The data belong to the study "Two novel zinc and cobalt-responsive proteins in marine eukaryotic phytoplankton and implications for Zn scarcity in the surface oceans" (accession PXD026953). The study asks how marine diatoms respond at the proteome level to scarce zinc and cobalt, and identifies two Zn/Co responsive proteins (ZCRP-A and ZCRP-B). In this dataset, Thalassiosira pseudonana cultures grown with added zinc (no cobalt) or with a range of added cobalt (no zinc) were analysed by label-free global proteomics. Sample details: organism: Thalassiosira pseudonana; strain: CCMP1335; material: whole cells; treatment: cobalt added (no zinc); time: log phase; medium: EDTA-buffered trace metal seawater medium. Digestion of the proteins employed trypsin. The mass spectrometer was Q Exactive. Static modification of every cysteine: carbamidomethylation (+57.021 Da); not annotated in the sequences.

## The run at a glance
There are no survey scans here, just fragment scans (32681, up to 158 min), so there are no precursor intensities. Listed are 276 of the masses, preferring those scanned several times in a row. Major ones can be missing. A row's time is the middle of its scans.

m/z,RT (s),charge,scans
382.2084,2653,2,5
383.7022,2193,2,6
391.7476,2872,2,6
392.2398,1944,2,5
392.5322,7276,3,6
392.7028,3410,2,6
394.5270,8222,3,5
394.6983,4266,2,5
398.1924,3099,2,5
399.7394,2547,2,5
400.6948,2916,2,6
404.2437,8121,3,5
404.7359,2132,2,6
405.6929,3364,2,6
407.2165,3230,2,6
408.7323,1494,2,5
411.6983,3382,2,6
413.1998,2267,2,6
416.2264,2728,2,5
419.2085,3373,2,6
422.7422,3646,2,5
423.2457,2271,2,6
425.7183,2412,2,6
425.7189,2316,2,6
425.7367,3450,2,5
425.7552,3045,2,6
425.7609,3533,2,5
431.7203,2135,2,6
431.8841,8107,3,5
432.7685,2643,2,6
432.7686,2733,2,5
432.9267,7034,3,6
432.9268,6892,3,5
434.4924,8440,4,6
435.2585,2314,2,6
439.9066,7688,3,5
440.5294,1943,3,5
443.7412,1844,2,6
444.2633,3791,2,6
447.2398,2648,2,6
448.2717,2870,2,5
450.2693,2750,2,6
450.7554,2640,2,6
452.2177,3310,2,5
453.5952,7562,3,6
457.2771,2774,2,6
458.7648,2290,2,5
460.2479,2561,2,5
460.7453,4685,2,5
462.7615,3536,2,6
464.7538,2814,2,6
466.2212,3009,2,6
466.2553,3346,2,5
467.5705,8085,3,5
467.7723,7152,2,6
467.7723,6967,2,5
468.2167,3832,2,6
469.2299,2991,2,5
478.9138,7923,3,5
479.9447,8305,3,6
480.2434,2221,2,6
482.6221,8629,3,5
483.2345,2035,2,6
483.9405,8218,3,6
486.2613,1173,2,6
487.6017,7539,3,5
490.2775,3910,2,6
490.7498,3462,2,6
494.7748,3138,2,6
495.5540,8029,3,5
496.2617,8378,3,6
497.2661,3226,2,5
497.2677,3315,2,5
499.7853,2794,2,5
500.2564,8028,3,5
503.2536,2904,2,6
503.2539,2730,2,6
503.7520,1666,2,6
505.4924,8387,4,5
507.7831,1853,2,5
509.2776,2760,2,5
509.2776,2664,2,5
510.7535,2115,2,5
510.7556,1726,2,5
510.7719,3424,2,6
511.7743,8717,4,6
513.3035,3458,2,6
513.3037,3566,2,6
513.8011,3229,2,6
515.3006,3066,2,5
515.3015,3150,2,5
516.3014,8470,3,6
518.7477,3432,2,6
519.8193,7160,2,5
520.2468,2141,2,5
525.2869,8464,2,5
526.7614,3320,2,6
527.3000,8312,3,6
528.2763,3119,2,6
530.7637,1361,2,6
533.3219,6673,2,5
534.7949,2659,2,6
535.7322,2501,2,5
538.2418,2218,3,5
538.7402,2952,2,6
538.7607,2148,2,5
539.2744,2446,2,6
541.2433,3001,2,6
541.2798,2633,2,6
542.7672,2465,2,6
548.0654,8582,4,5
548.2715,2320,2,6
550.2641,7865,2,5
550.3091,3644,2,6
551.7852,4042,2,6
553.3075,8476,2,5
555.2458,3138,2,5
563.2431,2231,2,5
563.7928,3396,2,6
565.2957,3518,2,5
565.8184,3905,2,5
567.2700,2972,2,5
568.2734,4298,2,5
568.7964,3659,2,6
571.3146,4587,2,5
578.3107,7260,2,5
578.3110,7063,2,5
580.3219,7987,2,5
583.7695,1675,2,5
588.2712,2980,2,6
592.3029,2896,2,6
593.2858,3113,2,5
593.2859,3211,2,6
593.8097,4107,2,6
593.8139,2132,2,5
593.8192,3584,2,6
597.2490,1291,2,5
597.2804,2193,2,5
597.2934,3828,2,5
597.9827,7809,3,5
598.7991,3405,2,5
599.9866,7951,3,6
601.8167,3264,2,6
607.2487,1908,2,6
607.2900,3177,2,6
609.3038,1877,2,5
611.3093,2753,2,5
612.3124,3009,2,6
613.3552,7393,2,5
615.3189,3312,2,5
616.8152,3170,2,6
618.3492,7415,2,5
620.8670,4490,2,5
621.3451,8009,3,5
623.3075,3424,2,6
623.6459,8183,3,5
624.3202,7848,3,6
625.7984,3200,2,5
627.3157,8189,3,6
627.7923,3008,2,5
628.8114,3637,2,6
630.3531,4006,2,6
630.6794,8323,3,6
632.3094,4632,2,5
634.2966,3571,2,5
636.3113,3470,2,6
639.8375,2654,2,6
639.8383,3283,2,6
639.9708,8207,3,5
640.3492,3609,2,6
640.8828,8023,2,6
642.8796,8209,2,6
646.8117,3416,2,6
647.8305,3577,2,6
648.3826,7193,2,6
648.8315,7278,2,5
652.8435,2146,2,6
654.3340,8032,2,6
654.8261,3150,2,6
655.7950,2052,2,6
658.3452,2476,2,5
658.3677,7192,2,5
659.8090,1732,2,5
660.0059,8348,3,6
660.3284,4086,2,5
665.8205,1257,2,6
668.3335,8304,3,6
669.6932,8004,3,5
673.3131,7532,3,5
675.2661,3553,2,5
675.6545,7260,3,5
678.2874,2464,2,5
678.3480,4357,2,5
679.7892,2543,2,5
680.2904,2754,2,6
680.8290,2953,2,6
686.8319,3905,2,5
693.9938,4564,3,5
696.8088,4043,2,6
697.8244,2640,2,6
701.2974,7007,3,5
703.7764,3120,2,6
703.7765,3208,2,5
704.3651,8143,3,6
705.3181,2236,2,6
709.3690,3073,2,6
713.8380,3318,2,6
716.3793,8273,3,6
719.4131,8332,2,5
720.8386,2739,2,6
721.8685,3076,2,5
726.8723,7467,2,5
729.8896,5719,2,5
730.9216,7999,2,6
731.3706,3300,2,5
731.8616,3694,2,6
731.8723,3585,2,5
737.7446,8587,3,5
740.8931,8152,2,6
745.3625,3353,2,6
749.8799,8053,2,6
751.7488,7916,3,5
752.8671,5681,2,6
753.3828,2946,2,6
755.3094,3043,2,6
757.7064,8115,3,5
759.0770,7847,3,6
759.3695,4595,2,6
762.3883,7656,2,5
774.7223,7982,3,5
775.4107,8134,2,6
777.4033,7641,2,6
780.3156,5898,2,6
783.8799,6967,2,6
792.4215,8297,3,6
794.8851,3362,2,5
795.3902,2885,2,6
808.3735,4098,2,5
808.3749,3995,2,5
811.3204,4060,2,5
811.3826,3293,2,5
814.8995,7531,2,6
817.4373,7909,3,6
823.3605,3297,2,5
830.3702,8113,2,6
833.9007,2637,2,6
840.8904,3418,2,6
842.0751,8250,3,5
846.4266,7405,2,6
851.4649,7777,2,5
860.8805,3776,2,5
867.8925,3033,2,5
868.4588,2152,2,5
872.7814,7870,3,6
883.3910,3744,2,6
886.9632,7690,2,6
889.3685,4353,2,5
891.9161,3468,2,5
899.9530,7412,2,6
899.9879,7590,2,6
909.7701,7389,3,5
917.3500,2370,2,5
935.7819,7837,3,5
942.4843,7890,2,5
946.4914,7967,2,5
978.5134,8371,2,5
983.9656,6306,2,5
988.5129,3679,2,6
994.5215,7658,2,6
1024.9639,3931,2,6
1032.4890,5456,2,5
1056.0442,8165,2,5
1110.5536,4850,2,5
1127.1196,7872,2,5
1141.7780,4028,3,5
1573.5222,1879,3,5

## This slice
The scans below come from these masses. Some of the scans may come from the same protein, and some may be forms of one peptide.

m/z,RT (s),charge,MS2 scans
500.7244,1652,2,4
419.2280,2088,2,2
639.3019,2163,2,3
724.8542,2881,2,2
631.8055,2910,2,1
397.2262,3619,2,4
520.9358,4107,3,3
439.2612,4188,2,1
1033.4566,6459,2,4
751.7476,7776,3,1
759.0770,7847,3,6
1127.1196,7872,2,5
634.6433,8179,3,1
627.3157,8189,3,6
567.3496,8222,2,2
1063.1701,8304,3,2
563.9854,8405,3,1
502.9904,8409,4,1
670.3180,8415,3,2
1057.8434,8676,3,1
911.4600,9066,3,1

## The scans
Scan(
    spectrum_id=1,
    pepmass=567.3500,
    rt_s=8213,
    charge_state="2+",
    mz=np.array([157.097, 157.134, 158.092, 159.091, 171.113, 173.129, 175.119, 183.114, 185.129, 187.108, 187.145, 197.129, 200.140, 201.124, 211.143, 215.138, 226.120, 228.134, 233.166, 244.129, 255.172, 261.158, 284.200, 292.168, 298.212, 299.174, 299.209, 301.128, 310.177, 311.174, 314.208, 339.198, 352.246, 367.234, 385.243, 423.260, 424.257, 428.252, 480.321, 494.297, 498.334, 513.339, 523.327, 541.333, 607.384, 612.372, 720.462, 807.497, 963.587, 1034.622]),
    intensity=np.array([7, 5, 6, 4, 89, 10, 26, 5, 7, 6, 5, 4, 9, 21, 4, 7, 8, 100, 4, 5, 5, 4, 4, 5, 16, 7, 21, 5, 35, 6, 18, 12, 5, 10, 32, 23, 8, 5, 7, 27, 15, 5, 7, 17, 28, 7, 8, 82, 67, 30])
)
Ranking:
1. VAGVSLLALYK, probability 98%
Source protein: RS23, ribosomal protein 23 40S small ribosomal subunit (RS23, B8C1Z7, Thalassiosira pseudonana)
Explained peaks: GV internal = 157.097, LA-CO internal = 157.134, b2+ = 171.113, SL-CO internal = 173.129, SL-H2O internal = 183.114, LA internal = 185.129, VS internal = 187.108, a3+ = 200.140, SL internal = 201.124, GVS-H2O internal = 226.120, b3+ = 228.134, GVS internal = 244.129, y2-H2O+ = 292.168, LLA internal = 298.212, y2+ = 310.177, SLL internal = 314.208, SLLA internal = 385.243, y3+ = 423.260, y4+ = 494.297, y5+ = 607.384, y6+ = 720.462, y7+ = 807.497, y9+ = 963.587, y10+ = 1034.622

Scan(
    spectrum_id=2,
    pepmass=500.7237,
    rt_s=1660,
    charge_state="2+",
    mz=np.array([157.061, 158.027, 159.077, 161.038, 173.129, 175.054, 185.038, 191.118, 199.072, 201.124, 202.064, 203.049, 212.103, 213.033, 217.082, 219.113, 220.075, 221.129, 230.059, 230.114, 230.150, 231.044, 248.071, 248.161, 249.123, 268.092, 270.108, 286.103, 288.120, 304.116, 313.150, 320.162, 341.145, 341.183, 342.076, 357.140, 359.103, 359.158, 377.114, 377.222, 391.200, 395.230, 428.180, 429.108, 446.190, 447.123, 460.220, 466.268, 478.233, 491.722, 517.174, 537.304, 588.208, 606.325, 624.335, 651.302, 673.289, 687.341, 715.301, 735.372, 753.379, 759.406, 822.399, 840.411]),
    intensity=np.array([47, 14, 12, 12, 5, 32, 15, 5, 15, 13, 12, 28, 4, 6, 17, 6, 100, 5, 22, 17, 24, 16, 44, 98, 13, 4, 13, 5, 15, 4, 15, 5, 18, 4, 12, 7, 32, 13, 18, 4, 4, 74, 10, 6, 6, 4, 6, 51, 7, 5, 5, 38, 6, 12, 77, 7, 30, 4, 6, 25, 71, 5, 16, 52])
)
Ranking:
1. CSESAAFTK, probability 99%
Source protein: Photosystem I reaction center subunit III (psaF, A0T0V0, Thalassiosira pseudonana)
Explained peaks: SA internal = 159.077, AF-CO internal = 191.118, SE-H2O internal = 199.072, SAA-H2O internal = 212.103, SE internal = 217.082, AF internal = 219.113, a2+ = 220.075, FT-CO internal = 221.129, b2-H2O+ = 230.059, SAA internal = 230.114, y2-H2O+ = 230.150, b2+ = 248.071, y2+ = 248.161, FT internal = 249.123, ESA-H2O internal = 270.108, SES-H2O internal = 286.103, ESA internal = 288.120, SES internal = 304.116, AFT internal = 320.162, b3-H2O+ = 359.103, ESAA internal = 359.158, b3+ = 377.114, y3-H2O+ = 377.222, AAFT internal = 391.200, y3+ = 395.230, y4+ = 466.268, prec-H2O++ = 491.722, b5-H2O+ = 517.174, y5+ = 537.304, b6-H2O+ = 588.208, y6-H2O+ = 606.325, y6+ = 624.335, y7-H2O+ = 735.372, y7+ = 753.379, y8-H2O+ = 822.399, y8+ = 840.411

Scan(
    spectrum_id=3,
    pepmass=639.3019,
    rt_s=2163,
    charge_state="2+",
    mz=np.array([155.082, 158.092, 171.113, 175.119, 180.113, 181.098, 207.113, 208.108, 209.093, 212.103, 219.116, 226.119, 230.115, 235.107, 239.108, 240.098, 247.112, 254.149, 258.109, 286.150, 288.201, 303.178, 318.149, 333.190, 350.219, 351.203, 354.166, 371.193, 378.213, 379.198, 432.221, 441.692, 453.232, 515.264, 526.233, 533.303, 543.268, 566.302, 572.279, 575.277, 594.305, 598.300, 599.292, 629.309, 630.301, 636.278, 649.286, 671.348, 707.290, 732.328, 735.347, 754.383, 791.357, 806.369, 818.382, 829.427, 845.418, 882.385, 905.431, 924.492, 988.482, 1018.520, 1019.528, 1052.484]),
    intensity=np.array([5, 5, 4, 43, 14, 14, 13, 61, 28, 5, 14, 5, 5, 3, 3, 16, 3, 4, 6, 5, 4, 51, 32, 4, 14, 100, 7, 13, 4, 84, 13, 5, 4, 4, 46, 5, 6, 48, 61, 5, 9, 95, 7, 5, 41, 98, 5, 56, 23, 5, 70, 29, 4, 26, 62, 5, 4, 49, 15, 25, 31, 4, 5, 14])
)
Ranking:
1. QPGIM(ox)VGM(ox)EQR, probability 99%
Source protein: Actin-like protein (ACT1, B8CFV4, Thalassiosira pseudonana)
Explained peaks: PG internal = 155.082, y1-NH3+ = 158.092, GI internal = 171.113, y1+ = 175.119, b2-H2O+ = 208.108, b2-NH3+ = 209.093, M(ox)V-CO internal = 219.116, b2+ = 226.119, EQ-CO internal = 230.115, EQ-H2O internal = 240.098, M(ox)V internal = 247.112, EQ internal = 258.109, y2-NH3+ = 286.150, y2+ = 303.178, GIM(ox) internal = 318.149, b4-H2O+ = 378.213, b4-NH3+ = 379.198, y3+ = 432.221, y7++ = 441.692, b5-NH3+ = 526.233, y5-CH4SO+ = 572.279, y10++ = 575.277, prec-H2O++ = 630.301, y5+ = 636.278, y6-CH4SO+ = 671.348, y6+ = 735.347, y7-CH4SO+ = 818.382, y7+ = 882.385, y9+ = 1052.484

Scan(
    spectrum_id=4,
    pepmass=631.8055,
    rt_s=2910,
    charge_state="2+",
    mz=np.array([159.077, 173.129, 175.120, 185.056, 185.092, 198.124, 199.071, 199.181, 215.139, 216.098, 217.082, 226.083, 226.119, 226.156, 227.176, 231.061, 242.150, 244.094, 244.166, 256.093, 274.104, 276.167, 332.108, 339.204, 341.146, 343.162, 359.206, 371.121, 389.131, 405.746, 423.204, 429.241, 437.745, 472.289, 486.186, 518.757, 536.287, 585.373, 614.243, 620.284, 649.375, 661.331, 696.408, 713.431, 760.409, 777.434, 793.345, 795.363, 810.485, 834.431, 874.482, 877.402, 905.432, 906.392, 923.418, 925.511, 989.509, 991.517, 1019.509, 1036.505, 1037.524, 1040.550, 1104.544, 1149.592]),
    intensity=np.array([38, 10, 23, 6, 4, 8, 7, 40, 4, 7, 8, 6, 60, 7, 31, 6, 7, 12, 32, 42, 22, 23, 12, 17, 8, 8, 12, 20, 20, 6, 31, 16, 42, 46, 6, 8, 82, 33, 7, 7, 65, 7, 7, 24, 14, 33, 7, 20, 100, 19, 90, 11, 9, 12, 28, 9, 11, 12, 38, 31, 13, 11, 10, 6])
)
Ranking: no peptide assigned

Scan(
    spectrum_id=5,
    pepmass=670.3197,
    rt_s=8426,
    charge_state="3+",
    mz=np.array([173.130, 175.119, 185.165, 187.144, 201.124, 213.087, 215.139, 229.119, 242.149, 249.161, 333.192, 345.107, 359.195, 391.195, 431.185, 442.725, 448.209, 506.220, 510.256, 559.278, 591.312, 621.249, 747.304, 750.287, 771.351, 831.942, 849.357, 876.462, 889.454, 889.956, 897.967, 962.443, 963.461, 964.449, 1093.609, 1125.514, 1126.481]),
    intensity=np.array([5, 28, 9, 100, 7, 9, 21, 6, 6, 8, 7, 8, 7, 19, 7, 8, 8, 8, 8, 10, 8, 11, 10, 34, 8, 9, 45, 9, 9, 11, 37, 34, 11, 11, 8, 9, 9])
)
Ranking:
1. RGGCKPDLYLVEDDSER, probability 99%
Source protein: Uncharacterized protein (THAPSDRAFT_24761, B8CBZ7, Thalassiosira pseudonana)
Explained peaks: y1+ = 175.119, y3+ = 391.195, b4+ = 431.185, b8++ = 442.725, y4+ = 506.220, b5+ = 559.278, y5+ = 621.249, y6+ = 750.287, b7+ = 771.351, y7+ = 849.357, y8+ = 962.443, y9+ = 1125.514

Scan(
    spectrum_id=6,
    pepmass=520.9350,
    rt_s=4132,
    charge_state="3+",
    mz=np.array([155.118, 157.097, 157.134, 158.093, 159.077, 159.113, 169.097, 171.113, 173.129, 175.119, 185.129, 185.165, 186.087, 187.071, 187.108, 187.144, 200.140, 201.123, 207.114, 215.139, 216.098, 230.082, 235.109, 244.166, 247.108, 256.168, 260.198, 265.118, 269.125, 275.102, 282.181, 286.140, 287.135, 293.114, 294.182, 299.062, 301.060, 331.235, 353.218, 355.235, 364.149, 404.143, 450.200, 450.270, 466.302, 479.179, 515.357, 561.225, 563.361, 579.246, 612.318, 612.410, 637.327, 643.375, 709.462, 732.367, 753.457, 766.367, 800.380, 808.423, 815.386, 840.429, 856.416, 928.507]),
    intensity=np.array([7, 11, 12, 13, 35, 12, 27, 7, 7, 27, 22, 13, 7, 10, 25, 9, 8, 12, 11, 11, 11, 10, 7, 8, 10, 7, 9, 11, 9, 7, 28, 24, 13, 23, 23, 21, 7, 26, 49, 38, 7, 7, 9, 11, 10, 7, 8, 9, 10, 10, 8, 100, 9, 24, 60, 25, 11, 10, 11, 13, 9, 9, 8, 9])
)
Ranking:
1. ASQYEADSPPALALK, probability 99%
Source protein: Photosystem I reaction center subunit III (psaF, A0T0V0, Thalassiosira pseudonana)
Explained peaks: b2+ = 159.077, ALA internal = 256.168, y2+ = 260.198, b3-H2O+ = 269.125, PAL internal = 282.181, b3+ = 287.135, y3+ = 331.235, PALA internal = 353.218, y7++ = 355.235, YEA internal = 364.149, b4+ = 450.200, PPALA internal = 450.270, PALAL internal = 466.302, YEAD internal = 479.179, y5+ = 515.357, PPALAL internal = 563.361, b5+ = 579.246, y6+ = 612.410, y7+ = 709.462

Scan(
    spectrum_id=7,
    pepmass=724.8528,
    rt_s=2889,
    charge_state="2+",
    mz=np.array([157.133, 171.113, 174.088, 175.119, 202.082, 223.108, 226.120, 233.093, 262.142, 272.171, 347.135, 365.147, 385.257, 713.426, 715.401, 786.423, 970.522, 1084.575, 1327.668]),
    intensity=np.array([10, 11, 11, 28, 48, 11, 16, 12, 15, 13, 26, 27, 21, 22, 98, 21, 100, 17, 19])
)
Ranking:
1. NSYNPSAPGSVIDK, probability 90%
Source protein: aspartate kinase (THAPSDRAFT_269371, B8C772, Thalassiosira pseudonana)
Explained peaks: a2+ = 174.088, b2+ = 202.082, APG internal = 226.120, y2+ = 262.142, b3-H2O+ = 347.135, b3+ = 365.147, y7+ = 715.401, y10+ = 970.522, y11+ = 1084.575

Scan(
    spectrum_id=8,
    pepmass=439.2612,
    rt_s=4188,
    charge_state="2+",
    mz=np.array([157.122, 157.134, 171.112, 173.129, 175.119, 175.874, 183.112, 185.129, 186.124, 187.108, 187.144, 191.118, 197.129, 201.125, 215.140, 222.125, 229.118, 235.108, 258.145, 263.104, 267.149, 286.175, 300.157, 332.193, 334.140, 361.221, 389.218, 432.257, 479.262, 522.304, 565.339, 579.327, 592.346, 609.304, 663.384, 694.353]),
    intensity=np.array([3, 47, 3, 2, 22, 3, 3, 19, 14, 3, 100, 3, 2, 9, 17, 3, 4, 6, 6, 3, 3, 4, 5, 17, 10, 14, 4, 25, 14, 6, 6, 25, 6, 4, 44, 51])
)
Ranking:
1. TIALFGQK, probability 95%
Source protein: dihydrolipoyllysine-residue succinyltransferase (THAPSDRAFT_36971, B8CAK5, Thalassiosira pseudonana)
Explained peaks: IA-CO internal = 157.134, IA internal = 185.129, a2+ = 187.144, b2-H2O+ = 197.129, b2+ = 215.140, y2-NH3+ = 258.145, b3+ = 286.175, y3+ = 332.193, ALFG internal = 389.218, y4+ = 479.262, y5+ = 592.346, y6+ = 663.384

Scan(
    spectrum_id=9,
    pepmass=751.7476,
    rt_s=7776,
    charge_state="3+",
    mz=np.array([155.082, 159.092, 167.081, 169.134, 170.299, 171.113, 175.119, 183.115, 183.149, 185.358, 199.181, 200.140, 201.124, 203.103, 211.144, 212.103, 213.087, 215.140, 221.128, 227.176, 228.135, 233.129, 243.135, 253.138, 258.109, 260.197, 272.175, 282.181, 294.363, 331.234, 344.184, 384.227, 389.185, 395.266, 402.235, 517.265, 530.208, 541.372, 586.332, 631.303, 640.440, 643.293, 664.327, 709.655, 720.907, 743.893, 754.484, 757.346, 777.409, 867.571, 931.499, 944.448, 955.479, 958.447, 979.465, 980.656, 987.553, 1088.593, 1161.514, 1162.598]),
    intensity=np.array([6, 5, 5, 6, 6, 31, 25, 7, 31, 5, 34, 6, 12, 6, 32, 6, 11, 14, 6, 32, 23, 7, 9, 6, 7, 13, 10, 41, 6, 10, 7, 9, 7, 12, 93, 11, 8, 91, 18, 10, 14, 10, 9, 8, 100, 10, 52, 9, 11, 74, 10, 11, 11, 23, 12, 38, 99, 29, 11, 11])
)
Ranking:
1. AVSTSANPSESEIIINVPLALK, probability 99%
Source protein: Photosystem I reaction center subunit III (psaF, A0T0V0, Thalassiosira pseudonana)
Explained peaks: b2+ = 171.113, y2+ = 260.197, PLA internal = 282.181, y3+ = 331.234, PLAL internal = 395.266, b6+ = 517.265, PSESE internal = 530.208, y5+ = 541.372, b7+ = 631.303, y6+ = 640.440, PSESEI internal = 643.293, y7+ = 754.484, y8+ = 867.571, b10+ = 944.448, y9+ = 980.656

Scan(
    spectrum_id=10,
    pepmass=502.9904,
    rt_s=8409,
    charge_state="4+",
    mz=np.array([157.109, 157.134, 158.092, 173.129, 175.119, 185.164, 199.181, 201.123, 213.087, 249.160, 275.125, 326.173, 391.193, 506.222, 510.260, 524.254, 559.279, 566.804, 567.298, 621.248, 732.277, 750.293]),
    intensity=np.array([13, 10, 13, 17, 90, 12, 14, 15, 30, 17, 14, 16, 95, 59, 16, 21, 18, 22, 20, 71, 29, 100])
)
Same neutral mass as scan 5, at another charge and at about the same time. Recurring here: that scan's b5+, y1+, y3+, y4+, y5+ and y6+.
Ranking:
1. RGGCKPDLYLVEDDSER, probability 90%
Source protein: Uncharacterized protein (THAPSDRAFT_24761, B8CBZ7, Thalassiosira pseudonana)
Explained peaks: y1-H2O+ = 157.109, y1-NH3+ = 158.092, y1+ = 175.119, PD internal = 213.087, PDL internal = 326.173, y3+ = 391.193, y4+ = 506.222, b9++ = 524.254, b5+ = 559.279, y5+ = 621.248, y6-H2O+ = 732.277, y6+ = 750.293

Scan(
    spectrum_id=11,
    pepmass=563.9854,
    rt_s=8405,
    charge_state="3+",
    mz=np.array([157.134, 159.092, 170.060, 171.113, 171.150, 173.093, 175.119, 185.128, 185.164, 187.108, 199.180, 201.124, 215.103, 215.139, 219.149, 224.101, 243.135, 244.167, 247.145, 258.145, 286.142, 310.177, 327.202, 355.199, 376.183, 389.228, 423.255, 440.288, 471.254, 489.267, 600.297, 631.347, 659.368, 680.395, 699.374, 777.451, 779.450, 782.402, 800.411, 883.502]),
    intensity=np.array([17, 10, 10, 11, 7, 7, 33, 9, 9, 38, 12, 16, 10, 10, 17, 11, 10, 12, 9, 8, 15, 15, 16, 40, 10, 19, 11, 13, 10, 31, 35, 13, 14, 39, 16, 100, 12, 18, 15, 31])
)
Ranking:
1. GKEEGVVTLPSGLLYK, probability 90%
Source protein: peptidylprolyl isomerase (THAPSDRAFT_37911, B8CE68, Thalassiosira pseudonana)
Explained peaks: SGL internal = 258.145, y2+ = 310.177, LPSG internal = 355.199, y7++ = 389.228, y3+ = 423.255, b6+ = 600.297, PSGLLY internal = 631.347, y6+ = 680.395, b7+ = 699.374, y7+ = 777.451, b8-H2O+ = 782.402, b8+ = 800.411

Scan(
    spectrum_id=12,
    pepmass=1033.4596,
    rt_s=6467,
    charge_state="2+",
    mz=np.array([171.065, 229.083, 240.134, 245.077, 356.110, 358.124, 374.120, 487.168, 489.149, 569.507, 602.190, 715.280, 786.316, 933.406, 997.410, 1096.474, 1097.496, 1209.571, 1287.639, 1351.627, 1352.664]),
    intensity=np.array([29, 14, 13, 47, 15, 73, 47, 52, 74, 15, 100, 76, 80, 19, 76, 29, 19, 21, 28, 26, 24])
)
Ranking:
1. (ac)-ADEEDIAALVIDNGSGM(ox)CK, probability 99%
Source protein: Actin-like protein (ACT1, B8CFV4, Thalassiosira pseudonana)
Explained peaks: b2+ = 229.083, DE internal = 245.077, DEE-H2O internal = 356.110, b3+ = 358.124, DEE internal = 374.120, b4+ = 487.168, DEED internal = 489.149, b5+ = 602.190, b6+ = 715.280, b7+ = 786.316, y9-CH4SO+ = 933.406, y9+ = 997.410, y10+ = 1096.474, y11+ = 1209.571, y13-CH4SO+ = 1287.639, y13+ = 1351.627

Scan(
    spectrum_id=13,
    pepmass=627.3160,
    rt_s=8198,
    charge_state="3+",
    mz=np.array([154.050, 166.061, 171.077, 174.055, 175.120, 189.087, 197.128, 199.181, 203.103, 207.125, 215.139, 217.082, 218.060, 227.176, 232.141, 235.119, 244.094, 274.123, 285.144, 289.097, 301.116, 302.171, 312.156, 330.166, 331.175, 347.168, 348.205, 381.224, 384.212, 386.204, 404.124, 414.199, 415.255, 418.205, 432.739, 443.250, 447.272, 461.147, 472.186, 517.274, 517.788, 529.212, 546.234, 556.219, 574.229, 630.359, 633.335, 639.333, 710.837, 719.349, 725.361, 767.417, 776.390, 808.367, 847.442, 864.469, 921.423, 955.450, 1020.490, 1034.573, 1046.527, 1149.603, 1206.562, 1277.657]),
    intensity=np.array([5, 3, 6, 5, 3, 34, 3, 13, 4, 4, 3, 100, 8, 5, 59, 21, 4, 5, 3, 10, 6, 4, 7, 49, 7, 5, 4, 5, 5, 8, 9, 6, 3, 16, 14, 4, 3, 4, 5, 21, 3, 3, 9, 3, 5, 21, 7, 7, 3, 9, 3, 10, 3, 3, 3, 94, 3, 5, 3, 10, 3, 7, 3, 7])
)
Ranking:
1. SELLCGADGLPHLVADGR, probability 99%
Source protein: Photosystem I reaction center subunit III (psaF, A0T0V0, Thalassiosira pseudonana)
Explained peaks: y1+ = 175.120, a2+ = 189.087, LL-CO internal = 199.181, PH-CO internal = 207.125, b2+ = 217.082, CG internal = 218.060, LL internal = 227.176, y2+ = 232.141, PH internal = 235.119, GAD internal = 244.094, LC internal = 274.123, CGA internal = 289.097, GADG internal = 301.116, a3+ = 302.171, b3-H2O+ = 312.156, b3+ = 330.166, y3+ = 347.168, LPH internal = 348.205, y7++ = 384.212, CGAD internal = 404.124, a4+ = 415.255, y4+ = 418.205, y8++ = 432.739, b4+ = 443.250, PHLV internal = 447.272, y5+ = 517.274, y10++ = 517.788, y6+ = 630.359, PHLVAD internal = 633.335, y13++ = 639.333, y14-NH3++ = 710.837, y14++ = 719.349, y7+ = 767.417, y8-NH3+ = 847.442, y8+ = 864.469, y10+ = 1034.573, y11+ = 1149.603, y13+ = 1277.657

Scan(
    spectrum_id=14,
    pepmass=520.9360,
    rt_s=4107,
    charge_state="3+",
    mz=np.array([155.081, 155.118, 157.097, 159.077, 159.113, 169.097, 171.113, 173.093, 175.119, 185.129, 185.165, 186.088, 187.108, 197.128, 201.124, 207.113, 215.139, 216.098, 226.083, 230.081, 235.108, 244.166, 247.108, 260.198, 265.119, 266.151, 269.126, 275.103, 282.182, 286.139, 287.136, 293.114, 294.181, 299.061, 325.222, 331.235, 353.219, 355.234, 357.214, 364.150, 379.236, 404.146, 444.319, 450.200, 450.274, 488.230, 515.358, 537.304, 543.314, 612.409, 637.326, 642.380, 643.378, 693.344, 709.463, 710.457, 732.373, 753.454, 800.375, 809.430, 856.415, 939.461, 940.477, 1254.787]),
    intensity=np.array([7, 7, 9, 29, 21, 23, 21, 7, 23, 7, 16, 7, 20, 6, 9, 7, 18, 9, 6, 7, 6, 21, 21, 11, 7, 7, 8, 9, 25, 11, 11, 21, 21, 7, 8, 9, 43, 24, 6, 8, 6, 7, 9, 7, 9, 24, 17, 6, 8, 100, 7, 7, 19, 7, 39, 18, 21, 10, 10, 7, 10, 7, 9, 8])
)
The same precursor as scan 6 and at about the same time. Shared peaks include scan 6's b3+, b4+, y2+, y3+, y5+, y6+, y7+ and y7++.
Ranking:
1. ASQYEADSPPALALK, probability 99%
Source protein: Photosystem I reaction center subunit III (psaF, A0T0V0, Thalassiosira pseudonana)
Explained peaks: b2+ = 159.077, y2+ = 260.198, PPA internal = 266.151, b3-H2O+ = 269.126, PAL internal = 282.182, b3+ = 287.136, y3+ = 331.235, PALA internal = 353.219, y7++ = 355.234, YEA internal = 364.150, PPAL internal = 379.236, y4+ = 444.319, b4+ = 450.200, PPALA internal = 450.274, y5+ = 515.358, y6+ = 612.409, y7+ = 709.463

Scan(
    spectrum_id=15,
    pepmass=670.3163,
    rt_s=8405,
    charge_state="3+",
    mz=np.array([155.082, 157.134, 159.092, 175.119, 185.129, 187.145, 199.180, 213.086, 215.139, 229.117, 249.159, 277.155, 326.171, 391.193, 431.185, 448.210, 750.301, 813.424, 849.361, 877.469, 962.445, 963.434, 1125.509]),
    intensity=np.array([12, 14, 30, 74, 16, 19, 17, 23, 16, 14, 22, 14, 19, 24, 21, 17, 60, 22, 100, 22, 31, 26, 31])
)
The same neutral mass as scan 10, at another charge and at about the same time. The peaks in common include that scan's y1+, y3+ and y6+.
Ranking:
1. RGGCKPDLYLVEDDSER, probability 90%
Source protein: Uncharacterized protein (THAPSDRAFT_24761, B8CBZ7, Thalassiosira pseudonana)
Explained peaks: y1+ = 175.119, PD internal = 213.086, DL internal = 229.117, LY-CO internal = 249.159, LY internal = 277.155, PDL internal = 326.171, y3+ = 391.193, b4+ = 431.185, y6+ = 750.301, y7+ = 849.361, y8+ = 962.445, y9+ = 1125.509

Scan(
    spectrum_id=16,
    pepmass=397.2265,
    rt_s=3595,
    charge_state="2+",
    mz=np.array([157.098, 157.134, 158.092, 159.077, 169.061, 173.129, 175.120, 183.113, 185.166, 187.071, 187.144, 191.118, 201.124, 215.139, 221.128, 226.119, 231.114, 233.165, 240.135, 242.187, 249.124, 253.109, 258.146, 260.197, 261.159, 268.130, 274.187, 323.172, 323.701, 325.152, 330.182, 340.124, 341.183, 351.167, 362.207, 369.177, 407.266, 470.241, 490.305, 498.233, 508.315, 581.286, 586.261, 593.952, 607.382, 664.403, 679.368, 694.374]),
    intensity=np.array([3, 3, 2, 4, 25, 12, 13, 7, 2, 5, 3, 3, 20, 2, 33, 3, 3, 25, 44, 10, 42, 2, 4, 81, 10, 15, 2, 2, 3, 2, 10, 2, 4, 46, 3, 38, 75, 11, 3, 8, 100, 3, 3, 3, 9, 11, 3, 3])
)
Ranking:
1. EGVTFLK, probability 95%
Source protein: dihydrolipoyllysine-residue succinyltransferase (THAPSDRAFT_36971, B8CAK5, Thalassiosira pseudonana)
Explained peaks: GV internal = 157.098, a2+ = 159.077, b2-H2O+ = 169.061, VT-CO internal = 173.129, VT-H2O internal = 183.113, b2+ = 187.071, VT internal = 201.124, TF-CO internal = 221.128, TF-H2O internal = 231.114, FL-CO internal = 233.165, y2-H2O+ = 242.187, TF internal = 249.124, a3+ = 258.146, y2+ = 260.197, FL internal = 261.159, b3-H2O+ = 268.130, y6-H2O++ = 323.701, TFL internal = 362.207, b4-H2O+ = 369.177, y3+ = 407.266, y4-H2O+ = 490.305, y4+ = 508.315, y5+ = 607.382, y6+ = 664.403

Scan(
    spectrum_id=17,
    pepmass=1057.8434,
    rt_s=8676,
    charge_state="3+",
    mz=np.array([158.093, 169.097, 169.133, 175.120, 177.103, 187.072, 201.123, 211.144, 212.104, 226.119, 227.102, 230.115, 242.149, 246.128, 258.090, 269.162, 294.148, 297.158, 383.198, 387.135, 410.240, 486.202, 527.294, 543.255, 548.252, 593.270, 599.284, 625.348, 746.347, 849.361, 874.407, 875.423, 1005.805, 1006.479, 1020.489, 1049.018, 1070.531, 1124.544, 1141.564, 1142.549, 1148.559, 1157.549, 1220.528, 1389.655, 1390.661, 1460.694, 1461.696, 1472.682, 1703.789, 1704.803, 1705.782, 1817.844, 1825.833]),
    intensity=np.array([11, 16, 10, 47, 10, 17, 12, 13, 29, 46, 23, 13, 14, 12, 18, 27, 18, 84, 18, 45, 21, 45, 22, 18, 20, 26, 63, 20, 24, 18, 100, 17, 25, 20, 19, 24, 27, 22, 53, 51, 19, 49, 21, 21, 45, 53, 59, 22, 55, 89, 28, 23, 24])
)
Ranking:
1. CPEVLFQPNLTGLEMDGIADSTFQTIM(ox)K, probability 65%
2. CPEVLFQPNLTGLEM(ox)DGIADSTFQTIMK, probability 25%
These differ only in where the modification sits.
Source protein: Actin-like protein (ACT1, B8CFV4, Thalassiosira pseudonana)
Explained peaks, assuming the first: GIA internal = 242.149, y4-NH3++ = 246.128, b2+ = 258.090, y2+ = 294.148, y6-H2O++ = 383.198, b3+ = 387.135, b4+ = 486.202, b5+ = 599.284, b6+ = 746.347, b7+ = 874.407, y10+ = 1157.549

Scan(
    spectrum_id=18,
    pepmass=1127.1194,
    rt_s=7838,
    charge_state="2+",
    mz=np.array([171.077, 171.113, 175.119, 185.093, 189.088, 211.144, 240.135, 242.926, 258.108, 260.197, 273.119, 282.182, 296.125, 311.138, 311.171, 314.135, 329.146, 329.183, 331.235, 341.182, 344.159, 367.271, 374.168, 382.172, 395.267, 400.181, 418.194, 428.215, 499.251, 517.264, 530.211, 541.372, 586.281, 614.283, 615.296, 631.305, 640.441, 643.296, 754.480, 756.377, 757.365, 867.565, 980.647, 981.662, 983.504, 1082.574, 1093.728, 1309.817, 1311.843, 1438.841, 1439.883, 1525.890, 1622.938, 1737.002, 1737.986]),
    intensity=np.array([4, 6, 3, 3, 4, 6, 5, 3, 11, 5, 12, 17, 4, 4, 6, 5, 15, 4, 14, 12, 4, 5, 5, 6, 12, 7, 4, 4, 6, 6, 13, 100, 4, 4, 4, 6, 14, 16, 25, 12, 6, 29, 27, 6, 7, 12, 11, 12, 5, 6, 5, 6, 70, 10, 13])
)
Same neutral mass as scan 9, in a different charge state. The peaks in common include that scan's b7+, y2+, y3+, y5+, y6+, y7+, y8+ and y9+.
Ranking:
1. AVSTSANPSESEIIINVPLALK, probability 99%
Source protein: Photosystem I reaction center subunit III (psaF, A0T0V0, Thalassiosira pseudonana)
Explained peaks: ST-H2O internal = 171.077, b2+ = 171.113, PS internal = 185.093, ST internal = 189.088, PL internal = 211.144, b3-H2O+ = 240.135, y2+ = 260.197, SAN internal = 273.119, PLA internal = 282.182, PSE-H2O internal = 296.125, NVP internal = 311.171, PSE internal = 314.135, y3+ = 331.235, b4-H2O+ = 341.182, TSAN internal = 374.168, PLAL internal = 395.267, b5-H2O+ = 428.215, b6-H2O+ = 499.251, b6+ = 517.264, PSESE internal = 530.211, y5+ = 541.372, b7-NH3+ = 614.283, b7+ = 631.305, y6+ = 640.441, PSESEI internal = 643.296, y7+ = 754.480, y8+ = 867.565, y9+ = 980.647, y10+ = 1093.728, y12+ = 1309.817, y13+ = 1438.841, y14+ = 1525.890, y15+ = 1622.938, y16+ = 1737.002

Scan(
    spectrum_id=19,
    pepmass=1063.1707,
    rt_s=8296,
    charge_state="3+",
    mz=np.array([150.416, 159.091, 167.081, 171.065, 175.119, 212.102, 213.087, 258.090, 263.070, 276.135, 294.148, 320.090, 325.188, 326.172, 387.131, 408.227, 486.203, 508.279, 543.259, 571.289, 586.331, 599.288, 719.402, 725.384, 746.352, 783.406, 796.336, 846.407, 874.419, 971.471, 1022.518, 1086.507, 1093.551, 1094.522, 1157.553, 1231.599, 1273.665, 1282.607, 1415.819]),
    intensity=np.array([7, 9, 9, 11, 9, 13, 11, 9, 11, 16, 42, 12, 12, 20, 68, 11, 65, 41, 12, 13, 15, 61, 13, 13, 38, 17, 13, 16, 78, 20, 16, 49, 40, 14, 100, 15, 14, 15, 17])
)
Ranking:
1. CPEVLFQPNLTGLEM(ox)DGIADSTFQTIM(ox)K, probability 90%
Source protein: Actin-like protein (ACT1, B8CFV4, Thalassiosira pseudonana)
Explained peaks: PN internal = 212.102, b2+ = 258.090, M(ox)D internal = 263.070, y2-H2O+ = 276.135, y2+ = 294.148, M(ox)DG internal = 320.090, PNL internal = 325.188, PEV internal = 326.172, b3+ = 387.131, b4+ = 486.203, y4+ = 508.279, a5+ = 571.289, b5+ = 599.288, b6+ = 746.352, y6+ = 783.406, b7+ = 874.419, b8+ = 971.471, y9-CH4SO+ = 1022.518, y9+ = 1086.507, y10-CH4SO+ = 1093.551, y10+ = 1157.553, b11-NH3+ = 1282.607

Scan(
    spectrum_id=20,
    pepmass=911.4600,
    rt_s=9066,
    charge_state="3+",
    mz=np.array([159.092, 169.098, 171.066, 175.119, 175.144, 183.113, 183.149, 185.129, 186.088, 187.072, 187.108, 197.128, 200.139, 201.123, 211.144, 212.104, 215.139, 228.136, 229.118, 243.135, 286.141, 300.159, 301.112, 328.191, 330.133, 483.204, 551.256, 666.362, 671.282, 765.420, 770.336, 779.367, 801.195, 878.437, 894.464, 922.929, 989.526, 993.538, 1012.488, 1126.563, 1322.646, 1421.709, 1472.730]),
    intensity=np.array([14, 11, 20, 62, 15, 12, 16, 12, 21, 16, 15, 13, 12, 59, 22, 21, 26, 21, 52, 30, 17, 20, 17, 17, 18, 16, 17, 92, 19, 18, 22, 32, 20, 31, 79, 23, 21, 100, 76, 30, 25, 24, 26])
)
Ranking:
1. APEGGCVVEILGEVDDVVEVGSALYR, probability 90%
Source protein: dihydrolipoyllysine-residue succinyltransferase (THAPSDRAFT_36971, B8CAK5, Thalassiosira pseudonana)
Explained peaks: b2+ = 169.098, y1+ = 175.119, AL internal = 185.129, EG internal = 187.072, VE-CO internal = 201.123, EI-CO internal = 215.139, VE internal = 229.118, EI internal = 243.135, GEV internal = 286.141, VDD internal = 330.133, y6+ = 666.362, b7+ = 671.282, y7+ = 765.420, b8+ = 770.336, y8+ = 894.464, y9+ = 993.538, b10+ = 1012.488, y12+ = 1322.646, y13+ = 1421.709

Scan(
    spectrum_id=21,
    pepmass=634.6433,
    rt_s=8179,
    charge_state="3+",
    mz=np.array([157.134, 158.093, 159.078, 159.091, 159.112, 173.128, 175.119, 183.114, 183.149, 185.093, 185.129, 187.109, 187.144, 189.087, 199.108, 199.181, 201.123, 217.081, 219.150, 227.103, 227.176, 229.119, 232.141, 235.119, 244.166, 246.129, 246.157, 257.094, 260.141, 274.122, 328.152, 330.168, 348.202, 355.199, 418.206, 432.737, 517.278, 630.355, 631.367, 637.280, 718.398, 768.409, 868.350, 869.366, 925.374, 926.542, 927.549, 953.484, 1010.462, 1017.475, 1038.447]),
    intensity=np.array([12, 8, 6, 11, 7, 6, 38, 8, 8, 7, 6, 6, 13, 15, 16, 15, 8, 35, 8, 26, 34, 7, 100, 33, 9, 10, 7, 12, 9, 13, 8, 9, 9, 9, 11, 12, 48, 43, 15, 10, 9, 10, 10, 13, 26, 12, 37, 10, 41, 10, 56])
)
Against scan 13, this peptide measures about 21.98 Da heavier. The peaks in common include scan 13's b2+, b3+, y1+, y2+, y4+, y5+, y6+ and y8++.
Ranking:
1. SELLCGADGLPHLVADGR, carrying a sodium ion in place of a proton (+21.982 Da) at an undetermined site, probability 90%
Source protein: Photosystem I reaction center subunit III (psaF, A0T0V0, Thalassiosira pseudonana)
Explained peaks: y1-NH3+ = 158.093, y1+ = 175.119, a2+ = 189.087, LL-CO internal = 199.181, b2+ = 217.081, LL internal = 227.176, y2+ = 232.141, PH internal = 235.119, LC-CO internal = 246.129, LC internal = 274.122, b3+ = 330.168, LPH internal = 348.202, y4+ = 418.206, y8++ = 432.737, y5+ = 517.278, y6+ = 630.355, b8+ = 868.350, b9+ = 925.374, a10+ = 1010.462, b10+ = 1038.447

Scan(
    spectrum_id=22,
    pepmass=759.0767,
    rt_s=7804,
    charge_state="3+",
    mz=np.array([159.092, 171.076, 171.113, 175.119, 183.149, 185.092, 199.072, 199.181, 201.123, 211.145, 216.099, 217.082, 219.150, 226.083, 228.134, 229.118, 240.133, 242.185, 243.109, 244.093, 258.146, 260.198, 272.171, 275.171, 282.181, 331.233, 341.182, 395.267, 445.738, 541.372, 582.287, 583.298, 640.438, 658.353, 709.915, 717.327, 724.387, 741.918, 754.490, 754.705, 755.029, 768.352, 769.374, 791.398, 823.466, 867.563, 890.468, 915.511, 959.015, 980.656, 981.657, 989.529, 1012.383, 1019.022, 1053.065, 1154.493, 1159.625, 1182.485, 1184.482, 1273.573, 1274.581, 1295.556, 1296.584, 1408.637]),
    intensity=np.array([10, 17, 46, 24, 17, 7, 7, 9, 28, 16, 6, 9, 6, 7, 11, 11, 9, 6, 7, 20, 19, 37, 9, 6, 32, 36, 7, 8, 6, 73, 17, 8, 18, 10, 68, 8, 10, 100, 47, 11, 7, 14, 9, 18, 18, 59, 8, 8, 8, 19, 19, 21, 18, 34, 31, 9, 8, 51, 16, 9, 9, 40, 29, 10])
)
Relative to scan 18, the neutral mass is about 21.98 Da heavier. The peaks in common include that scan's b2+, y2+, y3+, y5+, y6+, y7+, y8+ and y9+.
Ranking:
1. AVSTSANPSESEIIINVPLALK + a sodium ion in place of a proton (+21.982 Da) (site open), probability 90%
Source protein: Photosystem I reaction center subunit III (psaF, A0T0V0, Thalassiosira pseudonana)
Explained peaks: b2+ = 171.113, PL-CO internal = 183.149, PS internal = 185.092, SE-H2O internal = 199.072, PL internal = 211.145, SE internal = 217.082, IN internal = 228.134, b3-H2O+ = 240.133, y2-H2O+ = 242.185, b3+ = 258.146, y2+ = 260.198, PLA internal = 282.181, y3+ = 331.233, b4-H2O+ = 341.182, PLAL internal = 395.267, y5+ = 541.372, y6+ = 640.438, y7+ = 754.490, y8+ = 867.563, y17++ = 915.511, y18++ = 959.015, y9+ = 980.656, y9+ M+1 = 981.657, y20++ = 1053.065, a12+ = 1154.493, b12+ = 1182.485, b13+ = 1295.556, b14+ = 1408.637

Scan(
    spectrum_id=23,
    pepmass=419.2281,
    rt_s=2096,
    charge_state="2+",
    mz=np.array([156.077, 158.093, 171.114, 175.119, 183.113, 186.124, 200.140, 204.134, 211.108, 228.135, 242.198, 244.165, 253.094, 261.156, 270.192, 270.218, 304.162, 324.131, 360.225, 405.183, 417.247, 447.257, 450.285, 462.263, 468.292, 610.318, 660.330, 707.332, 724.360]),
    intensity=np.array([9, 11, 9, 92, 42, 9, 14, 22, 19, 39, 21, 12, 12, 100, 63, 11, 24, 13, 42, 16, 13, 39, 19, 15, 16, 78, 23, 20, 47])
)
Ranking:
1. LNYSVGGK, probability 99%
Source protein: Beta'-coat protein (COP3, B8C0Z9, Thalassiosira pseudonana)
Explained peaks: y2-H2O+ = 186.124, a2+ = 200.140, y2+ = 204.134, b2-NH3+ = 211.108, b2+ = 228.135, y3+ = 261.156, y4+ = 360.225, y5+ = 447.257, y6+ = 610.318, y7-NH3+ = 707.332, y7+ = 724.360

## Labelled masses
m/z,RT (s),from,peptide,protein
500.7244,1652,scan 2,CSESAAFTK,psaF
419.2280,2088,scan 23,LNYSVGGK,COP3
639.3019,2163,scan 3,QPGIM(ox)VGM(ox)EQR,ACT1
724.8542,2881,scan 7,NSYNPSAPGSVIDK,aspartate kinase (B8C772)
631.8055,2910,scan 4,no label,-
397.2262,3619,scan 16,EGVTFLK,dihydrolipoyllysine-residue succinyltransferase (B8CAK5)
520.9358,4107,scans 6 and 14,ASQYEADSPPALALK,psaF
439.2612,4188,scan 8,TIALFGQK,dihydrolipoyllysine-residue succinyltransferase (B8CAK5)
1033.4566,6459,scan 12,(ac)-ADEEDIAALVIDNGSGM(ox)CK,ACT1
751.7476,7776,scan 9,AVSTSANPSESEIIINVPLALK,psaF
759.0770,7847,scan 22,"AVSTSANPSESEIIINVPLALK plus a sodium ion in place of a proton (+21.982 Da), site not determined",psaF
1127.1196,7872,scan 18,AVSTSANPSESEIIINVPLALK,psaF
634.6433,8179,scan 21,SELLCGADGLPHLVADGR + a sodium ion in place of a proton (+21.982 Da) (site open),psaF
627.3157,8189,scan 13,SELLCGADGLPHLVADGR,psaF
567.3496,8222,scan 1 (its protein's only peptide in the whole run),VAGVSLLALYK,RS23 (rests on one peptide)
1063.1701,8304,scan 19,CPEVLFQPNLTGLEM(ox)DGIADSTFQTIM(ox)K,ACT1
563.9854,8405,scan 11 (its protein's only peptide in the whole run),GKEEGVVTLPSGLLYK,peptidylprolyl isomerase (B8CE68) (rests on one peptide)
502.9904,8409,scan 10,RGGCKPDLYLVEDDSER,Uncharacterized protein (B8CBZ7)
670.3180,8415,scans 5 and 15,RGGCKPDLYLVEDDSER,Uncharacterized protein (B8CBZ7)
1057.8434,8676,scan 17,CPEVLFQPNLTGLEMDGIADSTFQTIM(ox)K (site uncertain),ACT1
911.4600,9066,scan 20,APEGGCVVEILGEVDDVVEVGSALYR,dihydrolipoyllysine-residue succinyltransferase (B8CAK5)

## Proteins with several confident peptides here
- Scans 2, 6, 9, 13, 14, 18, 21 and 22: 4 peptides of Photosystem I reaction center subunit III (psaF, A0T0V0, Thalassiosira pseudonana). These scans cover residues 32-40, 53-67, 83-100 and 131-152 of its 185 residues.
- Scans 3, 12, 17 and 19: 3 peptides of Actin-like protein (ACT1, B8CFV4, Thalassiosira pseudonana). These scans cover residues 2-20, 42-52 and 259-286 of its 377 residues.
- Scans 8, 16 and 20: 3 peptides of dihydrolipoyllysine-residue succinyltransferase (THAPSDRAFT_36971, B8CAK5, Thalassiosira pseudonana). These scans cover residues 44-69, 270-277 and 356-362 of its 378 residues.